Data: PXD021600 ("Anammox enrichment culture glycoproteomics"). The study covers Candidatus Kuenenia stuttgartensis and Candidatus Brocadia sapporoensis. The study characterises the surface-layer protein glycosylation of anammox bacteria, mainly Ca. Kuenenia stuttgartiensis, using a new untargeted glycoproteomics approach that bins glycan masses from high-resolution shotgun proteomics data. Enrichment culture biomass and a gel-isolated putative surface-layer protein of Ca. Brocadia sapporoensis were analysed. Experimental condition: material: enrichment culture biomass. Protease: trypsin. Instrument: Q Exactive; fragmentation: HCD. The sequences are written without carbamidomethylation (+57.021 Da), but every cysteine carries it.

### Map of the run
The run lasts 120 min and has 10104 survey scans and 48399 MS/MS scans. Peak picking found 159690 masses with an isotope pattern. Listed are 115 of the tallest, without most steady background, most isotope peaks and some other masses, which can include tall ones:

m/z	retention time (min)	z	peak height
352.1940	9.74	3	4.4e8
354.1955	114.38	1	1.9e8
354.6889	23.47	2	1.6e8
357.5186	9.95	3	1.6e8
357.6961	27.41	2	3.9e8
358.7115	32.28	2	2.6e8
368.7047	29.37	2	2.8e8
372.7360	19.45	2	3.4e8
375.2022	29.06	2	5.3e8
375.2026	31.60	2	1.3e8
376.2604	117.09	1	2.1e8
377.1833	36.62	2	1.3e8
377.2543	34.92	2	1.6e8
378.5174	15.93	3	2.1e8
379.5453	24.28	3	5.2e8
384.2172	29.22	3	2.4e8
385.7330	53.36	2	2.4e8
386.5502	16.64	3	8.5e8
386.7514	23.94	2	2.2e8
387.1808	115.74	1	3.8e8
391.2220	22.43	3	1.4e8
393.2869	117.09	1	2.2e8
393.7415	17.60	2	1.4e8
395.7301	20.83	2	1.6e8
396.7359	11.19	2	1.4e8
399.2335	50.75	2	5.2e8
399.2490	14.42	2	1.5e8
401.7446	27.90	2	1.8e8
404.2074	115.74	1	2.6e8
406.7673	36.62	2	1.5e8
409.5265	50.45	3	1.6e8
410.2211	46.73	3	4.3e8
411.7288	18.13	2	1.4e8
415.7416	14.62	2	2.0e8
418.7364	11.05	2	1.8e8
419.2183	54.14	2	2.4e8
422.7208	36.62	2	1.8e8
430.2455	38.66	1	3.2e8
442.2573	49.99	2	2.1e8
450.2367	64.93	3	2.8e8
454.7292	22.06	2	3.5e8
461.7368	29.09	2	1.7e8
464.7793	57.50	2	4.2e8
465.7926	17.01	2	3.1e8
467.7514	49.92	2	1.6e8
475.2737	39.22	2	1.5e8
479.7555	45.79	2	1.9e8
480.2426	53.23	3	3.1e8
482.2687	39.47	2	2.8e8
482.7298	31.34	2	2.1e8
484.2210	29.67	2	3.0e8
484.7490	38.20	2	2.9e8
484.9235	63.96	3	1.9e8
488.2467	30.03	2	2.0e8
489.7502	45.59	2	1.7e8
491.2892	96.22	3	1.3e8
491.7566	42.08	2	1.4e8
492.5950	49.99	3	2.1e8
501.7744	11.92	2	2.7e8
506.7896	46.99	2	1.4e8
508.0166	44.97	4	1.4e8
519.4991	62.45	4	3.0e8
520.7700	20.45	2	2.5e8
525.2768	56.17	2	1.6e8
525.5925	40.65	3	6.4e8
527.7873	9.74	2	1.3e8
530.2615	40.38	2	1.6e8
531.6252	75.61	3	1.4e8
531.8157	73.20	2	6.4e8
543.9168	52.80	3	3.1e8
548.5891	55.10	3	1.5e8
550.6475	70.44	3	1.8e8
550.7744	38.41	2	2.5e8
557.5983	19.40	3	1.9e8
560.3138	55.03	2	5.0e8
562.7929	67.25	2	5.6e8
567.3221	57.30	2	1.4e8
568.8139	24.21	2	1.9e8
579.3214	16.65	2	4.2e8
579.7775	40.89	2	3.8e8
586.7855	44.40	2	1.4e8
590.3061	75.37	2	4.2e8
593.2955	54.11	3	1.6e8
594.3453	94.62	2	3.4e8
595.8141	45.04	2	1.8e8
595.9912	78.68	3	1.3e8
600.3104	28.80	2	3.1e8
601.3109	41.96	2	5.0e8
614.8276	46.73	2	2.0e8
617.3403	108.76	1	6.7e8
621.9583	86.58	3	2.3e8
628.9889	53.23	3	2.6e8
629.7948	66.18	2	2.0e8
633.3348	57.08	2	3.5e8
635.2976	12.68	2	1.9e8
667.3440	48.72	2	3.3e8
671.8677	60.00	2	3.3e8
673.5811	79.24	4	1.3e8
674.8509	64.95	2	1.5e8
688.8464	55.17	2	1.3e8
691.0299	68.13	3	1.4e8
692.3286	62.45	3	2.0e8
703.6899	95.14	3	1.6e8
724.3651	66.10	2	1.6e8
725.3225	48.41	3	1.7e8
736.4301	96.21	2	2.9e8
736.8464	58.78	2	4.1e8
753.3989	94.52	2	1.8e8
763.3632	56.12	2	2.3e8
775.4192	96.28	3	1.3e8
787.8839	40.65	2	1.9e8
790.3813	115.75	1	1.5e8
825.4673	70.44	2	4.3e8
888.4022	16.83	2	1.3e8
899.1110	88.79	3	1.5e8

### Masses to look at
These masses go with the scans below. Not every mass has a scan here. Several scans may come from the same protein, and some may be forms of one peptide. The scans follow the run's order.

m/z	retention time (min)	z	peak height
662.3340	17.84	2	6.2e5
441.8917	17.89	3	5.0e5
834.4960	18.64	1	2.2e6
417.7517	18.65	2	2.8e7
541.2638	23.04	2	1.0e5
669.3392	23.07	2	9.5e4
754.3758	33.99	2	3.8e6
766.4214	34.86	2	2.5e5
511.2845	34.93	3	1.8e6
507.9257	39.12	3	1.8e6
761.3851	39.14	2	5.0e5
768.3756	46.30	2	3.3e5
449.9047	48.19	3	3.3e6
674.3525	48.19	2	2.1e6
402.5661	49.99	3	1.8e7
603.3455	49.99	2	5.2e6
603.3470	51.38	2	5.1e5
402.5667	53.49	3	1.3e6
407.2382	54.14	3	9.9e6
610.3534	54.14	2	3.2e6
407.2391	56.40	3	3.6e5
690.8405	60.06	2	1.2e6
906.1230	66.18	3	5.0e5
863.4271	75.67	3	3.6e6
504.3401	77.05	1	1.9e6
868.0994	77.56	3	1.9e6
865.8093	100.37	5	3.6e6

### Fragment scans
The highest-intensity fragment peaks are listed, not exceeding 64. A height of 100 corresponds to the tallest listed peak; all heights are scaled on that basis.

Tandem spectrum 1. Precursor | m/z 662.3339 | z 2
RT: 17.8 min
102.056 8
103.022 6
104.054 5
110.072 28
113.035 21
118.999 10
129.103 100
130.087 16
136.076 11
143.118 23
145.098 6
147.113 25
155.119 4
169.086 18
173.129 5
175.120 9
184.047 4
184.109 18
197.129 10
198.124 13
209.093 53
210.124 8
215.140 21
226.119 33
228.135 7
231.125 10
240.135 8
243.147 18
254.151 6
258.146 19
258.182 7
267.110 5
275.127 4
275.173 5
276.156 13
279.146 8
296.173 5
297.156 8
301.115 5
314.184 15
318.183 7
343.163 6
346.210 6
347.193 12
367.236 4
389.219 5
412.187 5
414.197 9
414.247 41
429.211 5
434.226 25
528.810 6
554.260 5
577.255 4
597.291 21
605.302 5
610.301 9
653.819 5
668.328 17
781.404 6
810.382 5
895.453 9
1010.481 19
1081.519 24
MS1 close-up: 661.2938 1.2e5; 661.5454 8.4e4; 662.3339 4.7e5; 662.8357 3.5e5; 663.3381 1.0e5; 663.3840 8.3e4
Peptide call: NKADNLAYSAEK
Certainty: 99%
Next best: none in contention
Peak annotations: imm E at 102.056, y1-H2O at 129.103, y1-NH3 at 130.087, imm Y at 136.076, y1 at 147.113, b2-NH3 at 226.119, b2 at 243.147, y2-H2O at 258.146, y2 at 276.156, b3-H2O at 296.173, b3-NH3 at 297.156, ADN internal at 301.115, b3 at 314.184, DNL internal at 343.163, y3 at 347.193, b4-NH3 at 412.187, ADNL internal at 414.197, b4 at 429.211, y4 at 434.226, y5 at 597.291, parent-NH3^2 at 653.819, y6 at 668.328, y8 at 895.453, y9 at 1010.481, y10 at 1081.519

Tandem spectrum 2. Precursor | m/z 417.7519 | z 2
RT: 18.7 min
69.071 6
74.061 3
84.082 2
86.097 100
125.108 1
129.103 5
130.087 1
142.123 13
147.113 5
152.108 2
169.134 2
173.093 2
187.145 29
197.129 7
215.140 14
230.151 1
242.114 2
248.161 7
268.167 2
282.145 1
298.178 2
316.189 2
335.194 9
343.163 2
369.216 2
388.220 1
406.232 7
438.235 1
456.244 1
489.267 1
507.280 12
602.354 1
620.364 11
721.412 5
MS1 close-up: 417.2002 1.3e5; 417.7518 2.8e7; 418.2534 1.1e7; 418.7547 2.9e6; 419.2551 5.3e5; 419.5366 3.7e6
Peptide call: ITITASTK
Certainty: 99%
Next best: none in contention
Peak annotations: imm T at 74.061, imm K-NH3 at 84.082, imm L/I at 86.097, y1-H2O at 129.103, y1-NH3 at 130.087, y1 at 147.113, TA internal at 173.093, a2 at 187.145, b2-H2O at 197.129, b2 at 215.140, y2-H2O at 230.151, y2 at 248.161, TIT-H2O internal at 298.178, TIT internal at 316.189, y3 at 335.194, y4-H2O at 388.220, y4 at 406.232, y5-H2O at 489.267, y5 at 507.280, y6-H2O at 602.354, y6 at 620.364, y7 at 721.412

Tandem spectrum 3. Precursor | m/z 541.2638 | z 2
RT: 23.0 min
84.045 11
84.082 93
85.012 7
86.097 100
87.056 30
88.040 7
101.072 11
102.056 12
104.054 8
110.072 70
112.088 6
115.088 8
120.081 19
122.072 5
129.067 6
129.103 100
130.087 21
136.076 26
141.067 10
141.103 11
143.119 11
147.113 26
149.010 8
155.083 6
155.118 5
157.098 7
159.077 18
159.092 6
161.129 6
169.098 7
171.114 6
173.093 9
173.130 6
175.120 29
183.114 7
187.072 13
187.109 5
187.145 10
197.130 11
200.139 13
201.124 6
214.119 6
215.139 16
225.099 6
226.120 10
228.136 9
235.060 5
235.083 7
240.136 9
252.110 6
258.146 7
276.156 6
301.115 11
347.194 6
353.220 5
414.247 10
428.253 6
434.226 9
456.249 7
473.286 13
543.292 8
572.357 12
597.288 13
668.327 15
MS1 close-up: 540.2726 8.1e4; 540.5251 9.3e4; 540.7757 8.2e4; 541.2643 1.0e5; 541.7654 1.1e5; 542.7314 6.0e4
Against scan 1, this peptide measures about 242.14 Da lighter. Shared peaks include scan 1's y1, y2, y3, y4, y5 and y6. Shifted by that mass: that scan's b4 to 187.072 (b2 here).
Peptide call: ADNLAYSAEK
Certainty: 99%
Next best: none in contention
Peak annotations: imm E-H2O at 84.045, imm K-NH3 at 84.082, imm L/I at 86.097, imm N at 87.056, imm D at 88.040, imm E at 102.056, y1-H2O at 129.103, y1-NH3 at 130.087, imm Y at 136.076, y1 at 147.113, a2 at 159.077, b2 at 187.072, y2-H2O at 258.146, y2 at 276.156, b3 at 301.115, y3 at 347.194, y4 at 434.226, y5 at 597.288, y6 at 668.327

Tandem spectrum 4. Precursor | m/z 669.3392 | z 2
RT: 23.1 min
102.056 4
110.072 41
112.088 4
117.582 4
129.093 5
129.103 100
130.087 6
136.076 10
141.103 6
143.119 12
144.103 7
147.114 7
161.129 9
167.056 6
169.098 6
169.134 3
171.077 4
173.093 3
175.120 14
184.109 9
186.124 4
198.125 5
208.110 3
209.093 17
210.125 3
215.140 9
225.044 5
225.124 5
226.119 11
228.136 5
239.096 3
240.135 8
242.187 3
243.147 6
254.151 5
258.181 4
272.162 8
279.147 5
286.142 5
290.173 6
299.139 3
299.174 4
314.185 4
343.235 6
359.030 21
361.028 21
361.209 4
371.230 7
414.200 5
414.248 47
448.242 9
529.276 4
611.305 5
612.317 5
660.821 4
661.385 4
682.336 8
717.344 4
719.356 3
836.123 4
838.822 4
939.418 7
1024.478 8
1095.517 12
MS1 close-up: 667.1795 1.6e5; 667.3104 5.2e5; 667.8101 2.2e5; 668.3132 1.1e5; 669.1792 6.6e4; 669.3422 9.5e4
Relative to scan 1, the neutral mass is about 14.01 Da heavier. Recurring here: scan 1's b2, b3 and y1. Moved by the same mass: scan 1's y2 to 290.173, y3 to 361.209, y4 to 448.242, y5 to 611.305, y6 to 682.336.
Peptide call: NKADNLAYSAE[+14.0157]K
Certainty: 90%
Next best: none in contention
Peak annotations: y1-H2O at 129.103, y1-NH3 at 130.087, imm Y at 136.076, y1 at 147.114, b2-NH3 at 226.119, b2 at 243.147, y2-H2O at 272.162, y2 at 290.173, b3 at 314.185, y3 at 361.209, y4 at 448.242, y5 at 611.305, y11^2 at 612.317, parent-NH3^2 at 660.821, y6 at 682.336, y9 at 1024.478, y10 at 1095.517

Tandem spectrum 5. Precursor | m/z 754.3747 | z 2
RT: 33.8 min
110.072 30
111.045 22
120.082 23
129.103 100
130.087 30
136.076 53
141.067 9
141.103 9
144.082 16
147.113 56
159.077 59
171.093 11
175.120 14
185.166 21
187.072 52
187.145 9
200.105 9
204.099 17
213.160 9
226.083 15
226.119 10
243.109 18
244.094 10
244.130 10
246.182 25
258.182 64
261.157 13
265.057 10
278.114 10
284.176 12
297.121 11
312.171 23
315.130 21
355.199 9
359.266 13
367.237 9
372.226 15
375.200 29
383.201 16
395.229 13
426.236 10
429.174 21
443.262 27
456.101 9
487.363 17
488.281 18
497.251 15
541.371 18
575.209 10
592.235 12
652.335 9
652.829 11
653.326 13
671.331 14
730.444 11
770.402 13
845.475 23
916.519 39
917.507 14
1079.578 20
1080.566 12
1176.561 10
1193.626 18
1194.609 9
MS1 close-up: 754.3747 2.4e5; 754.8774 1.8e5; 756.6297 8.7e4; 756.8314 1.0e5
Peptide call: DAQNYADQDKLVK
Certainty: 99%
Next best: none in contention
Peak annotations: y1-H2O at 129.103, y1-NH3 at 130.087, imm Y at 136.076, y1 at 147.113, a2 at 159.077, LV-CO internal at 185.166, b2 at 187.072, AQ internal at 200.105, LV internal at 213.160, QN internal at 243.109, DQ internal at 244.094, DK internal at 244.130, y2 at 246.182, NY internal at 278.114, b3-H2O at 297.121, b3 at 315.130, y3 at 359.266, b4 at 429.174, y4 at 487.363, b5-NH3 at 575.209, b5 at 592.235, y11-H2O^2 at 652.335, y11-NH3^2 at 652.829, y11-NH3^2 isotope at 653.326, y6 at 730.444, y7 at 845.475, y8 at 916.519, y9 at 1079.578, y10 at 1193.626

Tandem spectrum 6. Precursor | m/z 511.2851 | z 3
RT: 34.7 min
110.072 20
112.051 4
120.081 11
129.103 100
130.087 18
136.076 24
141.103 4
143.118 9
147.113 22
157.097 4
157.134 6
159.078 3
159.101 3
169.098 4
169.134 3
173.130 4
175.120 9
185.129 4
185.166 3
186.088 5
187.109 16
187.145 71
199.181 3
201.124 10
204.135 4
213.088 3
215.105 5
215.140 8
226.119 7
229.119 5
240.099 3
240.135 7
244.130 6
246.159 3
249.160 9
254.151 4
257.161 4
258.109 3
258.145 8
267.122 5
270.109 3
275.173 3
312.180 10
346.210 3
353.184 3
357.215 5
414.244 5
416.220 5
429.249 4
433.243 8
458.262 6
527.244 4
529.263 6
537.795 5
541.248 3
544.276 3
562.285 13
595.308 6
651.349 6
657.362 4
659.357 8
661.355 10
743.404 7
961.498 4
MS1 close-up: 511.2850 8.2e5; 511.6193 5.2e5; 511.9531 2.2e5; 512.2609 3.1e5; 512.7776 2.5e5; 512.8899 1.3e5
Peptide call: TLKDLGDKVESAQK
Certainty: 99%
Next best: none in contention
Peak annotations: y1-H2O at 129.103, y1-NH3 at 130.087, y1 at 147.113, a2 at 187.145, b2 at 215.140, y2-H2O at 257.161, y2-NH3 at 258.145, y2 at 275.173, y3 at 346.210, LKD internal at 357.215, y4-NH3 at 416.220, y4 at 433.243, b4 at 458.262, y10^2 at 537.795, y5-H2O at 544.276, y5 at 562.285, y11^2 at 595.308, y12^2 at 659.357, y6 at 661.355, y9 at 961.498

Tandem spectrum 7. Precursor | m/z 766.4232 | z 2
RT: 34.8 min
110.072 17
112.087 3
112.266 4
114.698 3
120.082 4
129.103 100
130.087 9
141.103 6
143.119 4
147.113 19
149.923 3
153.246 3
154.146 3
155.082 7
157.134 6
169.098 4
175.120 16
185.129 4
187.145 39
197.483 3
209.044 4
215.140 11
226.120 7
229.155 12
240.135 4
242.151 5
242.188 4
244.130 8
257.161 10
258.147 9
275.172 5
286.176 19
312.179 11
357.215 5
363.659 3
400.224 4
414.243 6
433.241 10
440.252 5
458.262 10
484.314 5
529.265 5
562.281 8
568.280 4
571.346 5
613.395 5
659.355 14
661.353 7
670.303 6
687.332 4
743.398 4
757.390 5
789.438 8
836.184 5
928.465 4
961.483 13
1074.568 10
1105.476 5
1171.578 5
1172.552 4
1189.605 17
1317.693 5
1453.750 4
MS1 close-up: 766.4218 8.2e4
The same neutral mass as scan 6, in a different charge state and at about the same time. Recurring here: that scan's b4, y1, y2, y4, y5, y6, y9 and y12^2.
Peptide call: TLKDLGDKVESAQK
Certainty: 99%
Next best: none in contention
Peak annotations: y1-H2O at 129.103, y1-NH3 at 130.087, y1 at 147.113, a2 at 187.145, b2 at 215.140, y2-H2O at 257.161, y2-NH3 at 258.147, y2 at 275.172, LKD internal at 357.215, y4 at 433.241, b4-H2O at 440.252, b4 at 458.262, y5 at 562.281, b5 at 571.346, y12^2 at 659.355, y6 at 661.353, b7 at 743.398, y7 at 789.438, y9 at 961.483, y10 at 1074.568, y11 at 1189.605, y12 at 1317.693

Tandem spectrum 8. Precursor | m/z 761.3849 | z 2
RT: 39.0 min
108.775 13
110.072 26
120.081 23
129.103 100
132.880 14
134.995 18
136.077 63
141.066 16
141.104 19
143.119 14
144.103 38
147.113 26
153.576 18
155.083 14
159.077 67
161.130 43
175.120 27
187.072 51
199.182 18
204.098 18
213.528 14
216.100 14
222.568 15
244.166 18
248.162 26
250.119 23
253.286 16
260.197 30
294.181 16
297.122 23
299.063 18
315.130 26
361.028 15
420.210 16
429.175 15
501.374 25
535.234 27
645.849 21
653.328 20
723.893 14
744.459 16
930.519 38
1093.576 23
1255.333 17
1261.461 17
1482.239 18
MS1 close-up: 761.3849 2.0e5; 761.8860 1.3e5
Against scan 5, the neutral mass is about 14.02 Da heavier. Shared peaks include scan 5's b2, b3 and b4. Shifted by that mass: that scan's y1 to 161.130, y2 to 260.197, y4 to 501.374, y6 to 744.459, y8 to 930.519.
Peptide call: DAQNYADQDKLVK[+14.0157]
Certainty: 75%
Next best: DAQNYADQDK[+14.0157]LVK (10%)
The fragments leave the site open.
Peak annotations for the first candidate: imm Y at 136.077, y1-H2O at 143.119, y1-NH3 at 144.103, a2 at 159.077, y1 at 161.130, b2 at 187.072, y2 at 260.197, b3-H2O at 297.122, b3 at 315.130, b4 at 429.175, y4 at 501.374, y6 at 744.459, y8 at 930.519, y9 at 1093.576

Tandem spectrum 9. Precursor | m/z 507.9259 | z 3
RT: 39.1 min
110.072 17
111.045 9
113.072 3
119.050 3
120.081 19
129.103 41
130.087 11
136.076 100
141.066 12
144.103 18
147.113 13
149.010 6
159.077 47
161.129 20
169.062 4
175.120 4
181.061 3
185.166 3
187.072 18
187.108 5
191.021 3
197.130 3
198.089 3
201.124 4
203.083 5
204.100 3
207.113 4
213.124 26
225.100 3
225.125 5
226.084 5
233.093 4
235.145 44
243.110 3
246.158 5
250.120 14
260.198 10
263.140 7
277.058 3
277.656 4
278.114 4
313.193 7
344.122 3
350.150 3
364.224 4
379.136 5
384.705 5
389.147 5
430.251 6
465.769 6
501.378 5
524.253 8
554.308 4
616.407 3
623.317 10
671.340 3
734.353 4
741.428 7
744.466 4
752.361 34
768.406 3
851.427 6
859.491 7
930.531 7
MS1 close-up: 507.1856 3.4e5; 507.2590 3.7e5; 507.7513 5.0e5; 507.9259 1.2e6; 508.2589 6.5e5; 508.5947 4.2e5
Compared with scan 5, the neutral mass is about 14.02 Da heavier. Shared peaks include that scan's b2 and y1. Moved by the same mass: that scan's y4 to 501.378, y6 to 744.466, y7 to 859.491, y8 to 930.531.
Peptide call: DAQNYADQDK[+14.0157]LVK
Certainty: 60%
Next best: none in contention
Peak annotations: y1-H2O at 129.103, y1-NH3 at 130.087, imm Y at 136.076, y1 at 147.113, a2 at 159.077, b2-H2O at 169.062, b2 at 187.072, y6-NH3^2 at 364.224, y7^2 at 430.251, y8^2 at 465.769, y4 at 501.378, y5 at 616.407, y6 at 744.466, y7 at 859.491, y8 at 930.531

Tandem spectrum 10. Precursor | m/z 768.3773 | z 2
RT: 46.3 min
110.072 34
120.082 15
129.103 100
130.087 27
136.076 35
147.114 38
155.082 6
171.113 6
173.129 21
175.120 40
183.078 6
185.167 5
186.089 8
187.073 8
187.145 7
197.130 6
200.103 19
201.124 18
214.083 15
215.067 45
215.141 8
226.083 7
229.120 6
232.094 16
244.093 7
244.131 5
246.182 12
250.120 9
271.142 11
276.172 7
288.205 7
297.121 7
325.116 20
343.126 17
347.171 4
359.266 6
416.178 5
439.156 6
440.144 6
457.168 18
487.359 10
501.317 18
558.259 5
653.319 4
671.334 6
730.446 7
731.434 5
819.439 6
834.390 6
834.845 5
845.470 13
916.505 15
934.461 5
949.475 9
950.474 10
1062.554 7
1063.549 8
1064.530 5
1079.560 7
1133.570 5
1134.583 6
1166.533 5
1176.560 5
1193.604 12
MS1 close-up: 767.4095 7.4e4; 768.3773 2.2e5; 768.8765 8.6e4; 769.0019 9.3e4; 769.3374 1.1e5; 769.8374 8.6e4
Compared with scan 5, this peptide measures about 28.01 Da heavier. Shared peaks include scan 5's y2, y3, y4, y6, y7, y8, y9 and y10. Shifted by that mass: that scan's b3 to 343.126, b4 to 457.168.
Peptide call: [+27.9949]-DAQNYADQDKLVK
Certainty: 75%
Next best: none in contention
Peak annotations: y1-H2O at 129.103, y1-NH3 at 130.087, imm Y at 136.076, y1 at 147.114, a2 at 187.073, b2 at 215.067, y2 at 246.182, b3-H2O at 325.116, b3 at 343.126, y3 at 359.266, b4-H2O at 439.156, b4-NH3 at 440.144, b4 at 457.168, y4 at 487.359, y6 at 730.446, y7 at 845.470, y8 at 916.505, y9-NH3 at 1062.554, y9-NH3 isotope at 1063.549, y9 at 1079.560, y10 at 1193.604

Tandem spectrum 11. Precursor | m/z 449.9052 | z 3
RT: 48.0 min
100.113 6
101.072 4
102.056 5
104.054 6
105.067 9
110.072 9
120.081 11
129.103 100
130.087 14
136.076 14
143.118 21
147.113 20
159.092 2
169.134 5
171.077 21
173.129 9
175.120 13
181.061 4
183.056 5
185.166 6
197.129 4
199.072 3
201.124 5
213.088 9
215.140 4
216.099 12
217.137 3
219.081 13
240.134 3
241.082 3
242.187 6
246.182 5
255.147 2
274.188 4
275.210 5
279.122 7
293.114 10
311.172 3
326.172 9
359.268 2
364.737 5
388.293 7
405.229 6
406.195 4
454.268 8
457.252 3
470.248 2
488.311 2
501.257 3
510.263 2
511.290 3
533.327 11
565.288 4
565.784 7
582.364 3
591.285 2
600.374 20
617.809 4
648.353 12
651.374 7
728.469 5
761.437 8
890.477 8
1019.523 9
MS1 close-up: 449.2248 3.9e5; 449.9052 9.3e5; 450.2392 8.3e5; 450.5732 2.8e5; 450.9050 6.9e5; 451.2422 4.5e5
Peptide call: LSQEEIDKMVR
Certainty: 99%
Next best: none in contention
Peak annotations: imm Q at 101.072, imm E at 102.056, imm M at 104.054, a2 at 173.129, y1 at 175.120, b2 at 201.124, y2 at 274.188, b3-H2O at 311.172, y3 at 405.229, y8-H2O^2 at 501.257, y8^2 at 510.263, y4 at 533.327, y9-H2O^2 at 565.288, y9-NH3^2 at 565.784, y10^2 at 617.809, y5 at 648.353, y6 at 761.437, y7 at 890.477, y8 at 1019.523

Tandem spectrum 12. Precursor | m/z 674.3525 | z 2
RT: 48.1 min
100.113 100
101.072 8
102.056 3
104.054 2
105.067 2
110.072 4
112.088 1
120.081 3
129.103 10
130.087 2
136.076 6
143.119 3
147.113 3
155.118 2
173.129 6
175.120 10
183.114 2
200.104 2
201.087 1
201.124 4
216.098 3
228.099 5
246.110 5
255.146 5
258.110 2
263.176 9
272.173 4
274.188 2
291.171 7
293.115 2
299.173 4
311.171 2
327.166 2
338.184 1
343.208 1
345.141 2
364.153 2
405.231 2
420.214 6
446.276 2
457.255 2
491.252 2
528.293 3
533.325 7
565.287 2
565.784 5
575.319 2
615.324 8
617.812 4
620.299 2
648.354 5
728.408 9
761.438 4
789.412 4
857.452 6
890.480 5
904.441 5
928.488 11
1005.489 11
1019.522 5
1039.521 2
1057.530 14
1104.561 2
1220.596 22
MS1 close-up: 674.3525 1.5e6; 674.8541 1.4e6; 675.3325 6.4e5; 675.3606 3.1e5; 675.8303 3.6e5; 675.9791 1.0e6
The same neutral mass as scan 11, in a different charge state and at about the same time. Recurring here: scan 11's y2, y3, y4, y5, y6, y7, y8 and y10^2.
Peptide call: LSQEEIDKMVR
Certainty: 99%
Next best: none in contention
Peak annotations: imm Q at 101.072, imm E at 102.056, imm M at 104.054, imm R-NH3 at 112.088, a2 at 173.129, y1 at 175.120, b2-H2O at 183.114, b2 at 201.124, y2 at 274.188, b3-H2O at 311.171, y3 at 405.231, y4 at 533.325, y9-H2O^2 at 565.287, y9-NH3^2 at 565.784, y10^2 at 617.812, y5 at 648.354, y6 at 761.438, y7 at 890.480, y8 at 1019.522

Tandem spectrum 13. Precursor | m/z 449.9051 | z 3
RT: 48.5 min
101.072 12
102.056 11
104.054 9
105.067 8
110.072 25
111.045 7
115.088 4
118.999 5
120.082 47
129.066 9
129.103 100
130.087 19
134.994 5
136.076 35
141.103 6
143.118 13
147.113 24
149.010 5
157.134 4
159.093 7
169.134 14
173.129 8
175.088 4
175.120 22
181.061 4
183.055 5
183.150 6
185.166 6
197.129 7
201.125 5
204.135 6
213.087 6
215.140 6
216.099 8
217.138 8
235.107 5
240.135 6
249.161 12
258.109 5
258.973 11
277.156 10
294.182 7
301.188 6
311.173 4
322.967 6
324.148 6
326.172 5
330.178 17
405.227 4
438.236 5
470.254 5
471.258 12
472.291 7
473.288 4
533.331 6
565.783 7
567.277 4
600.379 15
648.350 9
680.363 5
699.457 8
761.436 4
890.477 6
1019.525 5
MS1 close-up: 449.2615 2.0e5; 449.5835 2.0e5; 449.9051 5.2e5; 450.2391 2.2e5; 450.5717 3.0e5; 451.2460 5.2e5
The same precursor as scan 11 and at about the same time. Shared peaks include that scan's b2, y1, y3, y4, y5, y6, y7 and y8.
Peptide call: LSQEEIDKMVR
Certainty: 90%
Next best: none in contention
Peak annotations: imm Q at 101.072, imm E at 102.056, imm M at 104.054, a2 at 173.129, y1 at 175.120, b2 at 201.125, a3 at 301.188, b3-H2O at 311.173, y3 at 405.227, y4 at 533.331, y9-NH3^2 at 565.783, y5 at 648.350, y6 at 761.436, y7 at 890.477, y8 at 1019.525

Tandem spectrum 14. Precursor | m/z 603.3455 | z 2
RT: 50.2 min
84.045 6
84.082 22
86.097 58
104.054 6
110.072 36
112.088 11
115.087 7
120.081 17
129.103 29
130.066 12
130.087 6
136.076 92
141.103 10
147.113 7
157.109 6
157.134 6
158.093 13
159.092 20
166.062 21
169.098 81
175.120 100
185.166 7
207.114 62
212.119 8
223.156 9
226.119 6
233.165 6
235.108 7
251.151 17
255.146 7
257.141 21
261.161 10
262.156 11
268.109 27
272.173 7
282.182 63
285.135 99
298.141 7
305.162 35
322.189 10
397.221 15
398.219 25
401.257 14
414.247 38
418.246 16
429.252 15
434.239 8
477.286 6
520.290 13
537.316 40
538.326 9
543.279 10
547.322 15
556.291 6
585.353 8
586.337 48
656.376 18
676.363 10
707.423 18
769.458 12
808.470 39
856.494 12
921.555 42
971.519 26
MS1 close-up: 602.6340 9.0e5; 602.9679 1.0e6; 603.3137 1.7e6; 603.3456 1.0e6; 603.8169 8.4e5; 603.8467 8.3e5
Peptide call: FHLTGIPPAPR
Certainty: 99%
Next best: none in contention
Peak annotations: imm L/I at 86.097, imm H at 110.072, imm R-NH3 at 112.088, imm F at 120.081, y1-H2O at 157.109, y1-NH3 at 158.093, y1 at 175.120, y2-NH3 at 255.146, a2 at 257.141, y2 at 272.173, b2 at 285.135, b3 at 398.219, y5-NH3 at 520.290, y5 at 537.316, b5 at 556.291, y7 at 707.423, y8 at 808.470, y9 at 921.555

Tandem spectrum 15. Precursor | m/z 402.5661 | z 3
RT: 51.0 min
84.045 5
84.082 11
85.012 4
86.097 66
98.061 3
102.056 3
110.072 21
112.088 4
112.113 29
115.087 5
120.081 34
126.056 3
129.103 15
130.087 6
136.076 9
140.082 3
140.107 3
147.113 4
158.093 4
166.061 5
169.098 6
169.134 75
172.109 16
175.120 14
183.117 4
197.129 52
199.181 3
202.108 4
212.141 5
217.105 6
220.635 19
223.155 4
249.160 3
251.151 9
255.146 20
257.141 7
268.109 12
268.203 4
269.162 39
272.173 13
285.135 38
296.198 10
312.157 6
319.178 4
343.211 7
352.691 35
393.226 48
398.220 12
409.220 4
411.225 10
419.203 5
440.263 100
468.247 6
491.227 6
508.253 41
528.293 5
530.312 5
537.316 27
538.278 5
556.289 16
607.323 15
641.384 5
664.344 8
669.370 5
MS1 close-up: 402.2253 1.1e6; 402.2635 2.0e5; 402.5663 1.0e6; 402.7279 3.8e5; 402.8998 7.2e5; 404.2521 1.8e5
The same neutral mass as scan 14, at another charge. The peaks in common include that scan's b2, b3, b5, y1, y2 and y5.
Peptide call: FHLTGIPPAPR
Certainty: 99%
Next best: none in contention
Peak annotations: imm L/I at 86.097, imm H at 110.072, imm R-NH3 at 112.088, imm F at 120.081, y1-NH3 at 158.093, PA internal at 169.098, y3^2 at 172.109, y1 at 175.120, y4^2 at 220.635, HL-CO internal at 223.155, HL internal at 251.151, y2-NH3 at 255.146, a2 at 257.141, y5^2 at 269.162, y2 at 272.173, b2 at 285.135, y3 at 343.211, b3 at 398.220, HLTG internal at 409.220, y4 at 440.263, a5 at 528.293, y5 at 537.316, b5-H2O at 538.278, b5 at 556.289, a6 at 641.384, b6 at 669.370

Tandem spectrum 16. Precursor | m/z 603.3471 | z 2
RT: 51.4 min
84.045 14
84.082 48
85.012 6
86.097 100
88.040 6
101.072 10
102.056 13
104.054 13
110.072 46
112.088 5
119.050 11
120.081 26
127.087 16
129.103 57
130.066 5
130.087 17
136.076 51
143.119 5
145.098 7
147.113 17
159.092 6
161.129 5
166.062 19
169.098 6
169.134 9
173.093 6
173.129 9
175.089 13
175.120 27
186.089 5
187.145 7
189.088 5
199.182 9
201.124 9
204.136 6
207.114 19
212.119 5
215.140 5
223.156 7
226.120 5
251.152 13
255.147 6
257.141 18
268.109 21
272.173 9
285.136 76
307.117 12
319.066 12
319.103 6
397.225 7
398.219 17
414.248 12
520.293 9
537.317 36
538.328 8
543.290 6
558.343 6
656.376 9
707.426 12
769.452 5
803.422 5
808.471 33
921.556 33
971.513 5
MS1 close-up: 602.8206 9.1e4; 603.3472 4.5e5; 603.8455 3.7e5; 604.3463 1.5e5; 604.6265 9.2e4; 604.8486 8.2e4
Same neutral mass as scan 15, in a different charge state and at about the same time. Recurring here: that scan's b2, b3, y1, y2 and y5.
Peptide call: FHLTGIPPAPR
Certainty: 99%
Next best: none in contention
Peak annotations: imm L/I at 86.097, imm H at 110.072, imm R-NH3 at 112.088, imm F at 120.081, PA internal at 169.098, y1 at 175.120, LT-CO internal at 187.145, LT internal at 215.140, HL-CO internal at 223.156, HL internal at 251.152, y2-NH3 at 255.147, a2 at 257.141, y2 at 272.173, b2 at 285.136, b3 at 398.219, y5-NH3 at 520.293, y5 at 537.317, y7 at 707.426, y8 at 808.471, y9 at 921.556

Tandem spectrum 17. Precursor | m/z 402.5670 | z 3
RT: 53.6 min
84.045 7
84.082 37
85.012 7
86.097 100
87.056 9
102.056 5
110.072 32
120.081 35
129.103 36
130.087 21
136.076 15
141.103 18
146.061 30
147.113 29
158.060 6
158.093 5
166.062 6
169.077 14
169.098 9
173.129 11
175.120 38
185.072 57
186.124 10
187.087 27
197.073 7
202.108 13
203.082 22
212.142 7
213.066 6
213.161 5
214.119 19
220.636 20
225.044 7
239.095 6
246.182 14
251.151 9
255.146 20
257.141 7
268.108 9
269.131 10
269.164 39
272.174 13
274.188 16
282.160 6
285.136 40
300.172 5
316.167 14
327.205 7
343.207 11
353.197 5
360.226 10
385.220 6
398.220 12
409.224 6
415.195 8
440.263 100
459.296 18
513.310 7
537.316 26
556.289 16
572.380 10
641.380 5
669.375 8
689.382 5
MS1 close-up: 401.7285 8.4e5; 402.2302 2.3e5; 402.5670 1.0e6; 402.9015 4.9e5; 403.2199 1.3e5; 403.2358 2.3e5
Same neutral mass as scan 16, in a different charge state, but 2 min later. The peaks in common include scan 16's b2, b3, y1, y2 and y5.
Peptide call: FHLTGIPPAPR
Certainty: 99%
Next best: none in contention
Peak annotations: imm L/I at 86.097, imm H at 110.072, imm F at 120.081, PA-CO internal at 141.103, y1-NH3 at 158.093, PA internal at 169.098, y1 at 175.120, y4^2 at 220.636, HL internal at 251.151, y2-NH3 at 255.146, a2 at 257.141, y5^2 at 269.164, y2 at 272.174, b2 at 285.136, y3 at 343.207, b3 at 398.220, HLTG internal at 409.224, y4 at 440.263, y5 at 537.316, b5 at 556.289, a6 at 641.380, b6 at 669.375

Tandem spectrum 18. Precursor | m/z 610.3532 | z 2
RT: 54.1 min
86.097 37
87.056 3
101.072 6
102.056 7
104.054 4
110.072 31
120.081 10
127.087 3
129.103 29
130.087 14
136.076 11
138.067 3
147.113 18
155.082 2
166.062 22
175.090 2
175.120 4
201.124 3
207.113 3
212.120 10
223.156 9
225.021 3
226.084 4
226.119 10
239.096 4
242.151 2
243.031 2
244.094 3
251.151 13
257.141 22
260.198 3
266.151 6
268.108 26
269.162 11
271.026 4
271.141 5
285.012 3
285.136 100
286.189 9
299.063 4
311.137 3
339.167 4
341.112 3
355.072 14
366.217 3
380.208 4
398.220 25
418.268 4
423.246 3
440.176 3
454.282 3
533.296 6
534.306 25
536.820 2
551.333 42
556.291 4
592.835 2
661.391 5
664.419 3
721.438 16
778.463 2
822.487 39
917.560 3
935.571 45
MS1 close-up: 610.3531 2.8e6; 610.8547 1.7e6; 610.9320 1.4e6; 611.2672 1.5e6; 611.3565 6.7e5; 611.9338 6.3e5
Relative to scan 16, this peptide measures about 14.01 Da heavier. Shared peaks include scan 16's b2 and b3. Shifted by that mass: scan 16's y2 to 286.189, y5 to 551.333, y7 to 721.438, y8 to 822.487, y9 to 935.571.
Peptide call: FHLTGIPPAPR[+14.0157]
Certainty: 60%
Next best: none in contention
Peak annotations: imm L/I at 86.097, imm H at 110.072, imm F at 120.081, HL-CO internal at 223.156, HL internal at 251.151, a2 at 257.141, PPA internal at 266.151, y2-NH3 at 269.162, b2 at 285.136, y2 at 286.189, b3-H2O at 380.208, b3 at 398.220, y4 at 454.282, y5-NH3 at 534.306, y10^2 at 536.820, y5 at 551.333, b5 at 556.291, y6 at 664.419, y7 at 721.438, y8 at 822.487, y9-H2O at 917.560, y9 at 935.571

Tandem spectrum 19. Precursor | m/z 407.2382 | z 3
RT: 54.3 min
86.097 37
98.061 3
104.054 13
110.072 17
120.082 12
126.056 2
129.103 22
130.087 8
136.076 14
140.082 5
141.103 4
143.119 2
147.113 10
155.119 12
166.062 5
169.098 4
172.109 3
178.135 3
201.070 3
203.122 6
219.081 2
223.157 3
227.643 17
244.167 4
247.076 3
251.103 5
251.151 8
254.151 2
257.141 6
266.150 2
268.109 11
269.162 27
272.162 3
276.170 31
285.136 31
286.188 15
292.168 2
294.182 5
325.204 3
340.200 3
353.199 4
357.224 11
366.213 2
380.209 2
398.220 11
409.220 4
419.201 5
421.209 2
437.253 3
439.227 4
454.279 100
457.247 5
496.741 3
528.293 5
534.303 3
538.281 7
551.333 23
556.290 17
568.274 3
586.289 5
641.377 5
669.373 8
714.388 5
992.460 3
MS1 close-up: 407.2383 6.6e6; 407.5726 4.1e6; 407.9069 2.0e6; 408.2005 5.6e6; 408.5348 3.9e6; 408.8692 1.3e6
Relative to scan 16, the neutral mass is about 14.01 Da heavier. The peaks in common include that scan's b2 and b3. Moved by the same mass: scan 16's y2 to 286.188, y5 to 551.333.
Peptide call: FHLTGIPPAPR[+14.0157]
Certainty: 90%
Next best: none in contention
Peak annotations: imm L/I at 86.097, imm H at 110.072, imm F at 120.082, PA-CO internal at 141.103, PA internal at 169.098, y1-NH3 at 172.109, HL-CO internal at 223.157, y4^2 at 227.643, HL internal at 251.151, LTG-H2O internal at 254.151, a2 at 257.141, PPA internal at 266.150, y2-NH3 at 269.162, LTG internal at 272.162, y5^2 at 276.170, b2 at 285.136, y2 at 286.188, y3-NH3 at 340.200, y3 at 357.224, b3-H2O at 380.209, b3 at 398.220, HLTG internal at 409.220, y4-NH3 at 437.253, y4 at 454.279, a5 at 528.293, y5-NH3 at 534.303, b5-H2O at 538.281, y5 at 551.333, b5 at 556.290, a6 at 641.377, b6 at 669.373

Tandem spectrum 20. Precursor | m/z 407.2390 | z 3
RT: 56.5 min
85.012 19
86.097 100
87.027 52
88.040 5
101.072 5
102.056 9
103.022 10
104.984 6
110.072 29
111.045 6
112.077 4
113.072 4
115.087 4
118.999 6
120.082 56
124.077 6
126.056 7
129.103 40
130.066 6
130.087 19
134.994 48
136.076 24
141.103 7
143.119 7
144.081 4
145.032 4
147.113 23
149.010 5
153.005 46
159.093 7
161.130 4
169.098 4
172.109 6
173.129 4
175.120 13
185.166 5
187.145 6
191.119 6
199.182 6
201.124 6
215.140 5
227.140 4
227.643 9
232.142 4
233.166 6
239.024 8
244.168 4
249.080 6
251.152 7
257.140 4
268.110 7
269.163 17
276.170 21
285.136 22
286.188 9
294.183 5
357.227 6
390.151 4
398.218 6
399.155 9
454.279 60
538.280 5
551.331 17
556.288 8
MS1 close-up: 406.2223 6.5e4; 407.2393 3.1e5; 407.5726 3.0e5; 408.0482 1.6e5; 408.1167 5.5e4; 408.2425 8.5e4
The same precursor as scan 19, but 2 min later. The peaks in common include scan 19's b3, b5, y2, y3, y4, y4^2, y5 and y5^2.
Peptide call: FHLTGIPPAPR[+14.0157]
Certainty: 70%
Next best: none in contention
Peak annotations: imm L/I at 86.097, imm H at 110.072, imm F at 120.082, PA-CO internal at 141.103, PA internal at 169.098, y1-NH3 at 172.109, LT-CO internal at 187.145, LT internal at 215.140, y4^2 at 227.643, HL internal at 251.152, a2 at 257.140, y2-NH3 at 269.163, y5^2 at 276.170, b2 at 285.136, y2 at 286.188, y3 at 357.227, b3 at 398.218, y4 at 454.279, b5-H2O at 538.280, y5 at 551.331, b5 at 556.288

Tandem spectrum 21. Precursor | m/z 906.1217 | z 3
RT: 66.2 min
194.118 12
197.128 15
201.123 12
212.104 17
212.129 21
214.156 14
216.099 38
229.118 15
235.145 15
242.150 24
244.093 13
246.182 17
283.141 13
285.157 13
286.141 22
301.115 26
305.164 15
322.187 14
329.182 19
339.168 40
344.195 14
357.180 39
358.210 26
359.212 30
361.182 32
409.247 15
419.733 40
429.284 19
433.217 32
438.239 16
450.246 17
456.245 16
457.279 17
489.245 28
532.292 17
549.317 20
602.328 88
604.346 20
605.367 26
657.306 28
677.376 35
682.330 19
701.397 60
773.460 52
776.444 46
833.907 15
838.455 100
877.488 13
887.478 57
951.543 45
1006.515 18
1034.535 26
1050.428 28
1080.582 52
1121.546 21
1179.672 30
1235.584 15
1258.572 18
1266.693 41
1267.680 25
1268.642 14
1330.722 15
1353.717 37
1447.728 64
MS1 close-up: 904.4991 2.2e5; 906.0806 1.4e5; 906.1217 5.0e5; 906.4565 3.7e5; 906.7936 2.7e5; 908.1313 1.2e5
Peptide call: KSQIFTTAEDNQSSVEIHVLQGER
Certainty: 90%
Next best: none in contention
Peak annotations: SQI internal at 329.182, b3 at 344.195, y3 at 361.182, y7^2 at 419.733, a4 at 429.284, b4 at 457.279, y4 at 489.245, y5 at 602.328, b5 at 604.346, b12^2 at 682.330, y6 at 701.397, y7 at 838.455, b8 at 877.488, y8 at 951.543, b9 at 1006.515, y9 at 1080.582, b10 at 1121.546, b11 at 1235.584, y11 at 1266.693, y12 at 1353.717

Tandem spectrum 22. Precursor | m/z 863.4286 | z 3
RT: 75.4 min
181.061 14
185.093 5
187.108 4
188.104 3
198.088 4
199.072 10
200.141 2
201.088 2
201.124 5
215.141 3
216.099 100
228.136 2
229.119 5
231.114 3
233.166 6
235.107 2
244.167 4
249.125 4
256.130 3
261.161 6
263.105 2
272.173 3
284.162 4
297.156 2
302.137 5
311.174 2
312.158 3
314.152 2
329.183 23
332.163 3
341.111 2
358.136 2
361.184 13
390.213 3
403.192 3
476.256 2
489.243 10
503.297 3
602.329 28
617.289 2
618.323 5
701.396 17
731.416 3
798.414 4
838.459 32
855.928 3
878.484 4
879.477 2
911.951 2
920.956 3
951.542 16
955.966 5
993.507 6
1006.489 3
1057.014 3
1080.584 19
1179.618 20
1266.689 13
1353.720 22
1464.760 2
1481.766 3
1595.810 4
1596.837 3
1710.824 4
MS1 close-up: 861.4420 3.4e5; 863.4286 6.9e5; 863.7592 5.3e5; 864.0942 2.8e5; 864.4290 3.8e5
Relative to scan 21, the neutral mass is about 128.08 Da lighter. Recurring here: scan 21's y4, y5, y6, y7, y8, y9, y11 and y12. Shifted by that mass: scan 21's b5 to 476.256 (b4 here).
Peptide call: SQIFTTAEDNQSSVEIHVLQGER
Certainty: 99%
Next best: none in contention
Peak annotations: SV internal at 187.108, a2 at 188.104, b2-H2O at 198.088, b2-NH3 at 199.072, AE internal at 201.088, VE-CO internal at 201.124, b2 at 216.099, VE internal at 229.119, FT-H2O internal at 231.114, IF-CO internal at 233.166, FT internal at 249.125, IF internal at 261.161, TAE internal at 302.137, b3-H2O at 311.174, b3-NH3 at 312.158, b3 at 329.183, DNQ internal at 358.136, y3 at 361.184, b4 at 476.256, y4 at 489.243, y5 at 602.329, y6 at 701.396, y14^2 at 798.414, y7 at 838.459, y15^2 at 855.928, y8 at 951.542, y17^2 at 955.966, y18^2 at 1006.489, y19^2 at 1057.014, y9 at 1080.584, y11 at 1266.689, y12 at 1353.720, y13-NH3 at 1464.760, y13 at 1481.766, y14 at 1595.810

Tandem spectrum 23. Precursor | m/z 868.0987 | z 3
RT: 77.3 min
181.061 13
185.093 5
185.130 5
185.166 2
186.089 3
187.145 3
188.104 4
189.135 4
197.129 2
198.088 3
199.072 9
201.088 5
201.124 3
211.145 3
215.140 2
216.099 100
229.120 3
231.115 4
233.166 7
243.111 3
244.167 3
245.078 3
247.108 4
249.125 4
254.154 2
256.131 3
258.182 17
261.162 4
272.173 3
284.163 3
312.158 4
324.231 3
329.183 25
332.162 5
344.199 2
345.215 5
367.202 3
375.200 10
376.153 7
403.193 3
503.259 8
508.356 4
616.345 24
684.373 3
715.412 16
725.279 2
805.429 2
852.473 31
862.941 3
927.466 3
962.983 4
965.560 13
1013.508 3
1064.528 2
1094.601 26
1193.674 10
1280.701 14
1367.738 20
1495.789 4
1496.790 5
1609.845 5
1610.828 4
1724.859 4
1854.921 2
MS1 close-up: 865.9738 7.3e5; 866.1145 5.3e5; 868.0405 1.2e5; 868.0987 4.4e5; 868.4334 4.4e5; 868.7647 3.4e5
Against scan 22, the neutral mass is about 14.01 Da heavier. The peaks in common include that scan's b2 and b3. Moved by the same mass: scan 22's y3 to 375.200, y4 to 503.259, y5 to 616.345, y6 to 715.412, y7 to 852.473.
Peptide call: SQIFTTAEDNQSSVEIHVLQGER[+14.0157]
Certainty: 70%
Next best: SQIFTTAEDNQSSVEIHVLQGE[+14.0157]R (20%)
The fragments leave the site open.
Peak annotations for the first candidate: QG internal at 186.089, y3^2 at 188.104, y1 at 189.135, b2-H2O at 198.088, b2-NH3 at 199.072, AE internal at 201.088, VE-CO internal at 201.124, b2 at 216.099, VE internal at 229.120, FT-H2O internal at 231.115, IF-CO internal at 233.166, NQ internal at 243.111, ED internal at 245.078, FT internal at 249.125, IF internal at 261.162, b3-NH3 at 312.158, b3 at 329.183, y3 at 375.200, y4 at 503.259, y5 at 616.345, y12^2 at 684.373, y6 at 715.412, y14^2 at 805.429, y7 at 852.473, y15^2 at 862.941, y16^2 at 927.466, y17^2 at 962.983, y8 at 965.560, y18^2 at 1013.508, y9 at 1094.601, y10 at 1193.674, y11 at 1280.701, y12 at 1367.738, y13 at 1495.789, y13 isotope at 1496.790, y14 at 1609.845, y15 at 1724.859

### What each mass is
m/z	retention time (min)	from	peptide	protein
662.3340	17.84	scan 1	NKADNLAYSAEK	hsp70
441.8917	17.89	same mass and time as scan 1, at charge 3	NKADNLAYSAEK	hsp70
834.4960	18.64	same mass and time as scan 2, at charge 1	ITITASTK	hsp70
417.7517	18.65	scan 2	ITITASTK	hsp70
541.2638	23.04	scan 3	ADNLAYSAEK	hsp70
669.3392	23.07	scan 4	NKADNLAYSAE[+14.0157]K	hsp70
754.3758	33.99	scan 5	DAQNYADQDKLVK	hsp70
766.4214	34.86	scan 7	TLKDLGDKVESAQK	hsp70
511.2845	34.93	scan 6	TLKDLGDKVESAQK	hsp70
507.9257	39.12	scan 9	DAQNYADQDK[+14.0157]LVK (uncertain)	hsp70, if the peptide is right
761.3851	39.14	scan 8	DAQNYADQDKLVK[+14.0157] (site uncertain)	hsp70
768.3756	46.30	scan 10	[+27.9949]-DAQNYADQDKLVK (uncertain)	hsp70, if the peptide is right
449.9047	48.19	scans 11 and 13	LSQEEIDKMVR	hsp70
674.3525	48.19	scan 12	LSQEEIDKMVR	hsp70
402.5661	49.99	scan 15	FHLTGIPPAPR	hsp70
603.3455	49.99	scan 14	FHLTGIPPAPR	hsp70
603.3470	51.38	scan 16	FHLTGIPPAPR	hsp70
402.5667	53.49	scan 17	FHLTGIPPAPR	hsp70
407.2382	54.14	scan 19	FHLTGIPPAPR[+14.0157]	hsp70
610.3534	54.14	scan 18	FHLTGIPPAPR[+14.0157] (uncertain)	hsp70, if the peptide is right
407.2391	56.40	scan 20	FHLTGIPPAPR[+14.0157] (uncertain)	hsp70, if the peptide is right
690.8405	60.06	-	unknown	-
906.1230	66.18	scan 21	KSQIFTTAEDNQSSVEIHVLQGER	hsp70
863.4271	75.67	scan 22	SQIFTTAEDNQSSVEIHVLQGER	hsp70
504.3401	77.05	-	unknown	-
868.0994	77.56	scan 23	SQIFTTAEDNQSSVEIHVLQGER[+14.0157] (site uncertain)	hsp70
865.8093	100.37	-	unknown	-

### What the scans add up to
- Scans 1, 2, 3, 4, 5, 6, 7, 8, 11, 12, 13, 14, 15, 16, 17, 19, 21, 22 and 23: 9 peptides of Chaperone protein DnaK (hsp70, Q1Q6N6, Kuenenia stuttgartiensis). These scans cover residues 398-421, 433-443, 475-506 and 513-538 of its 622 residues. Scans 9, 10, 18 and 20 may belong here too.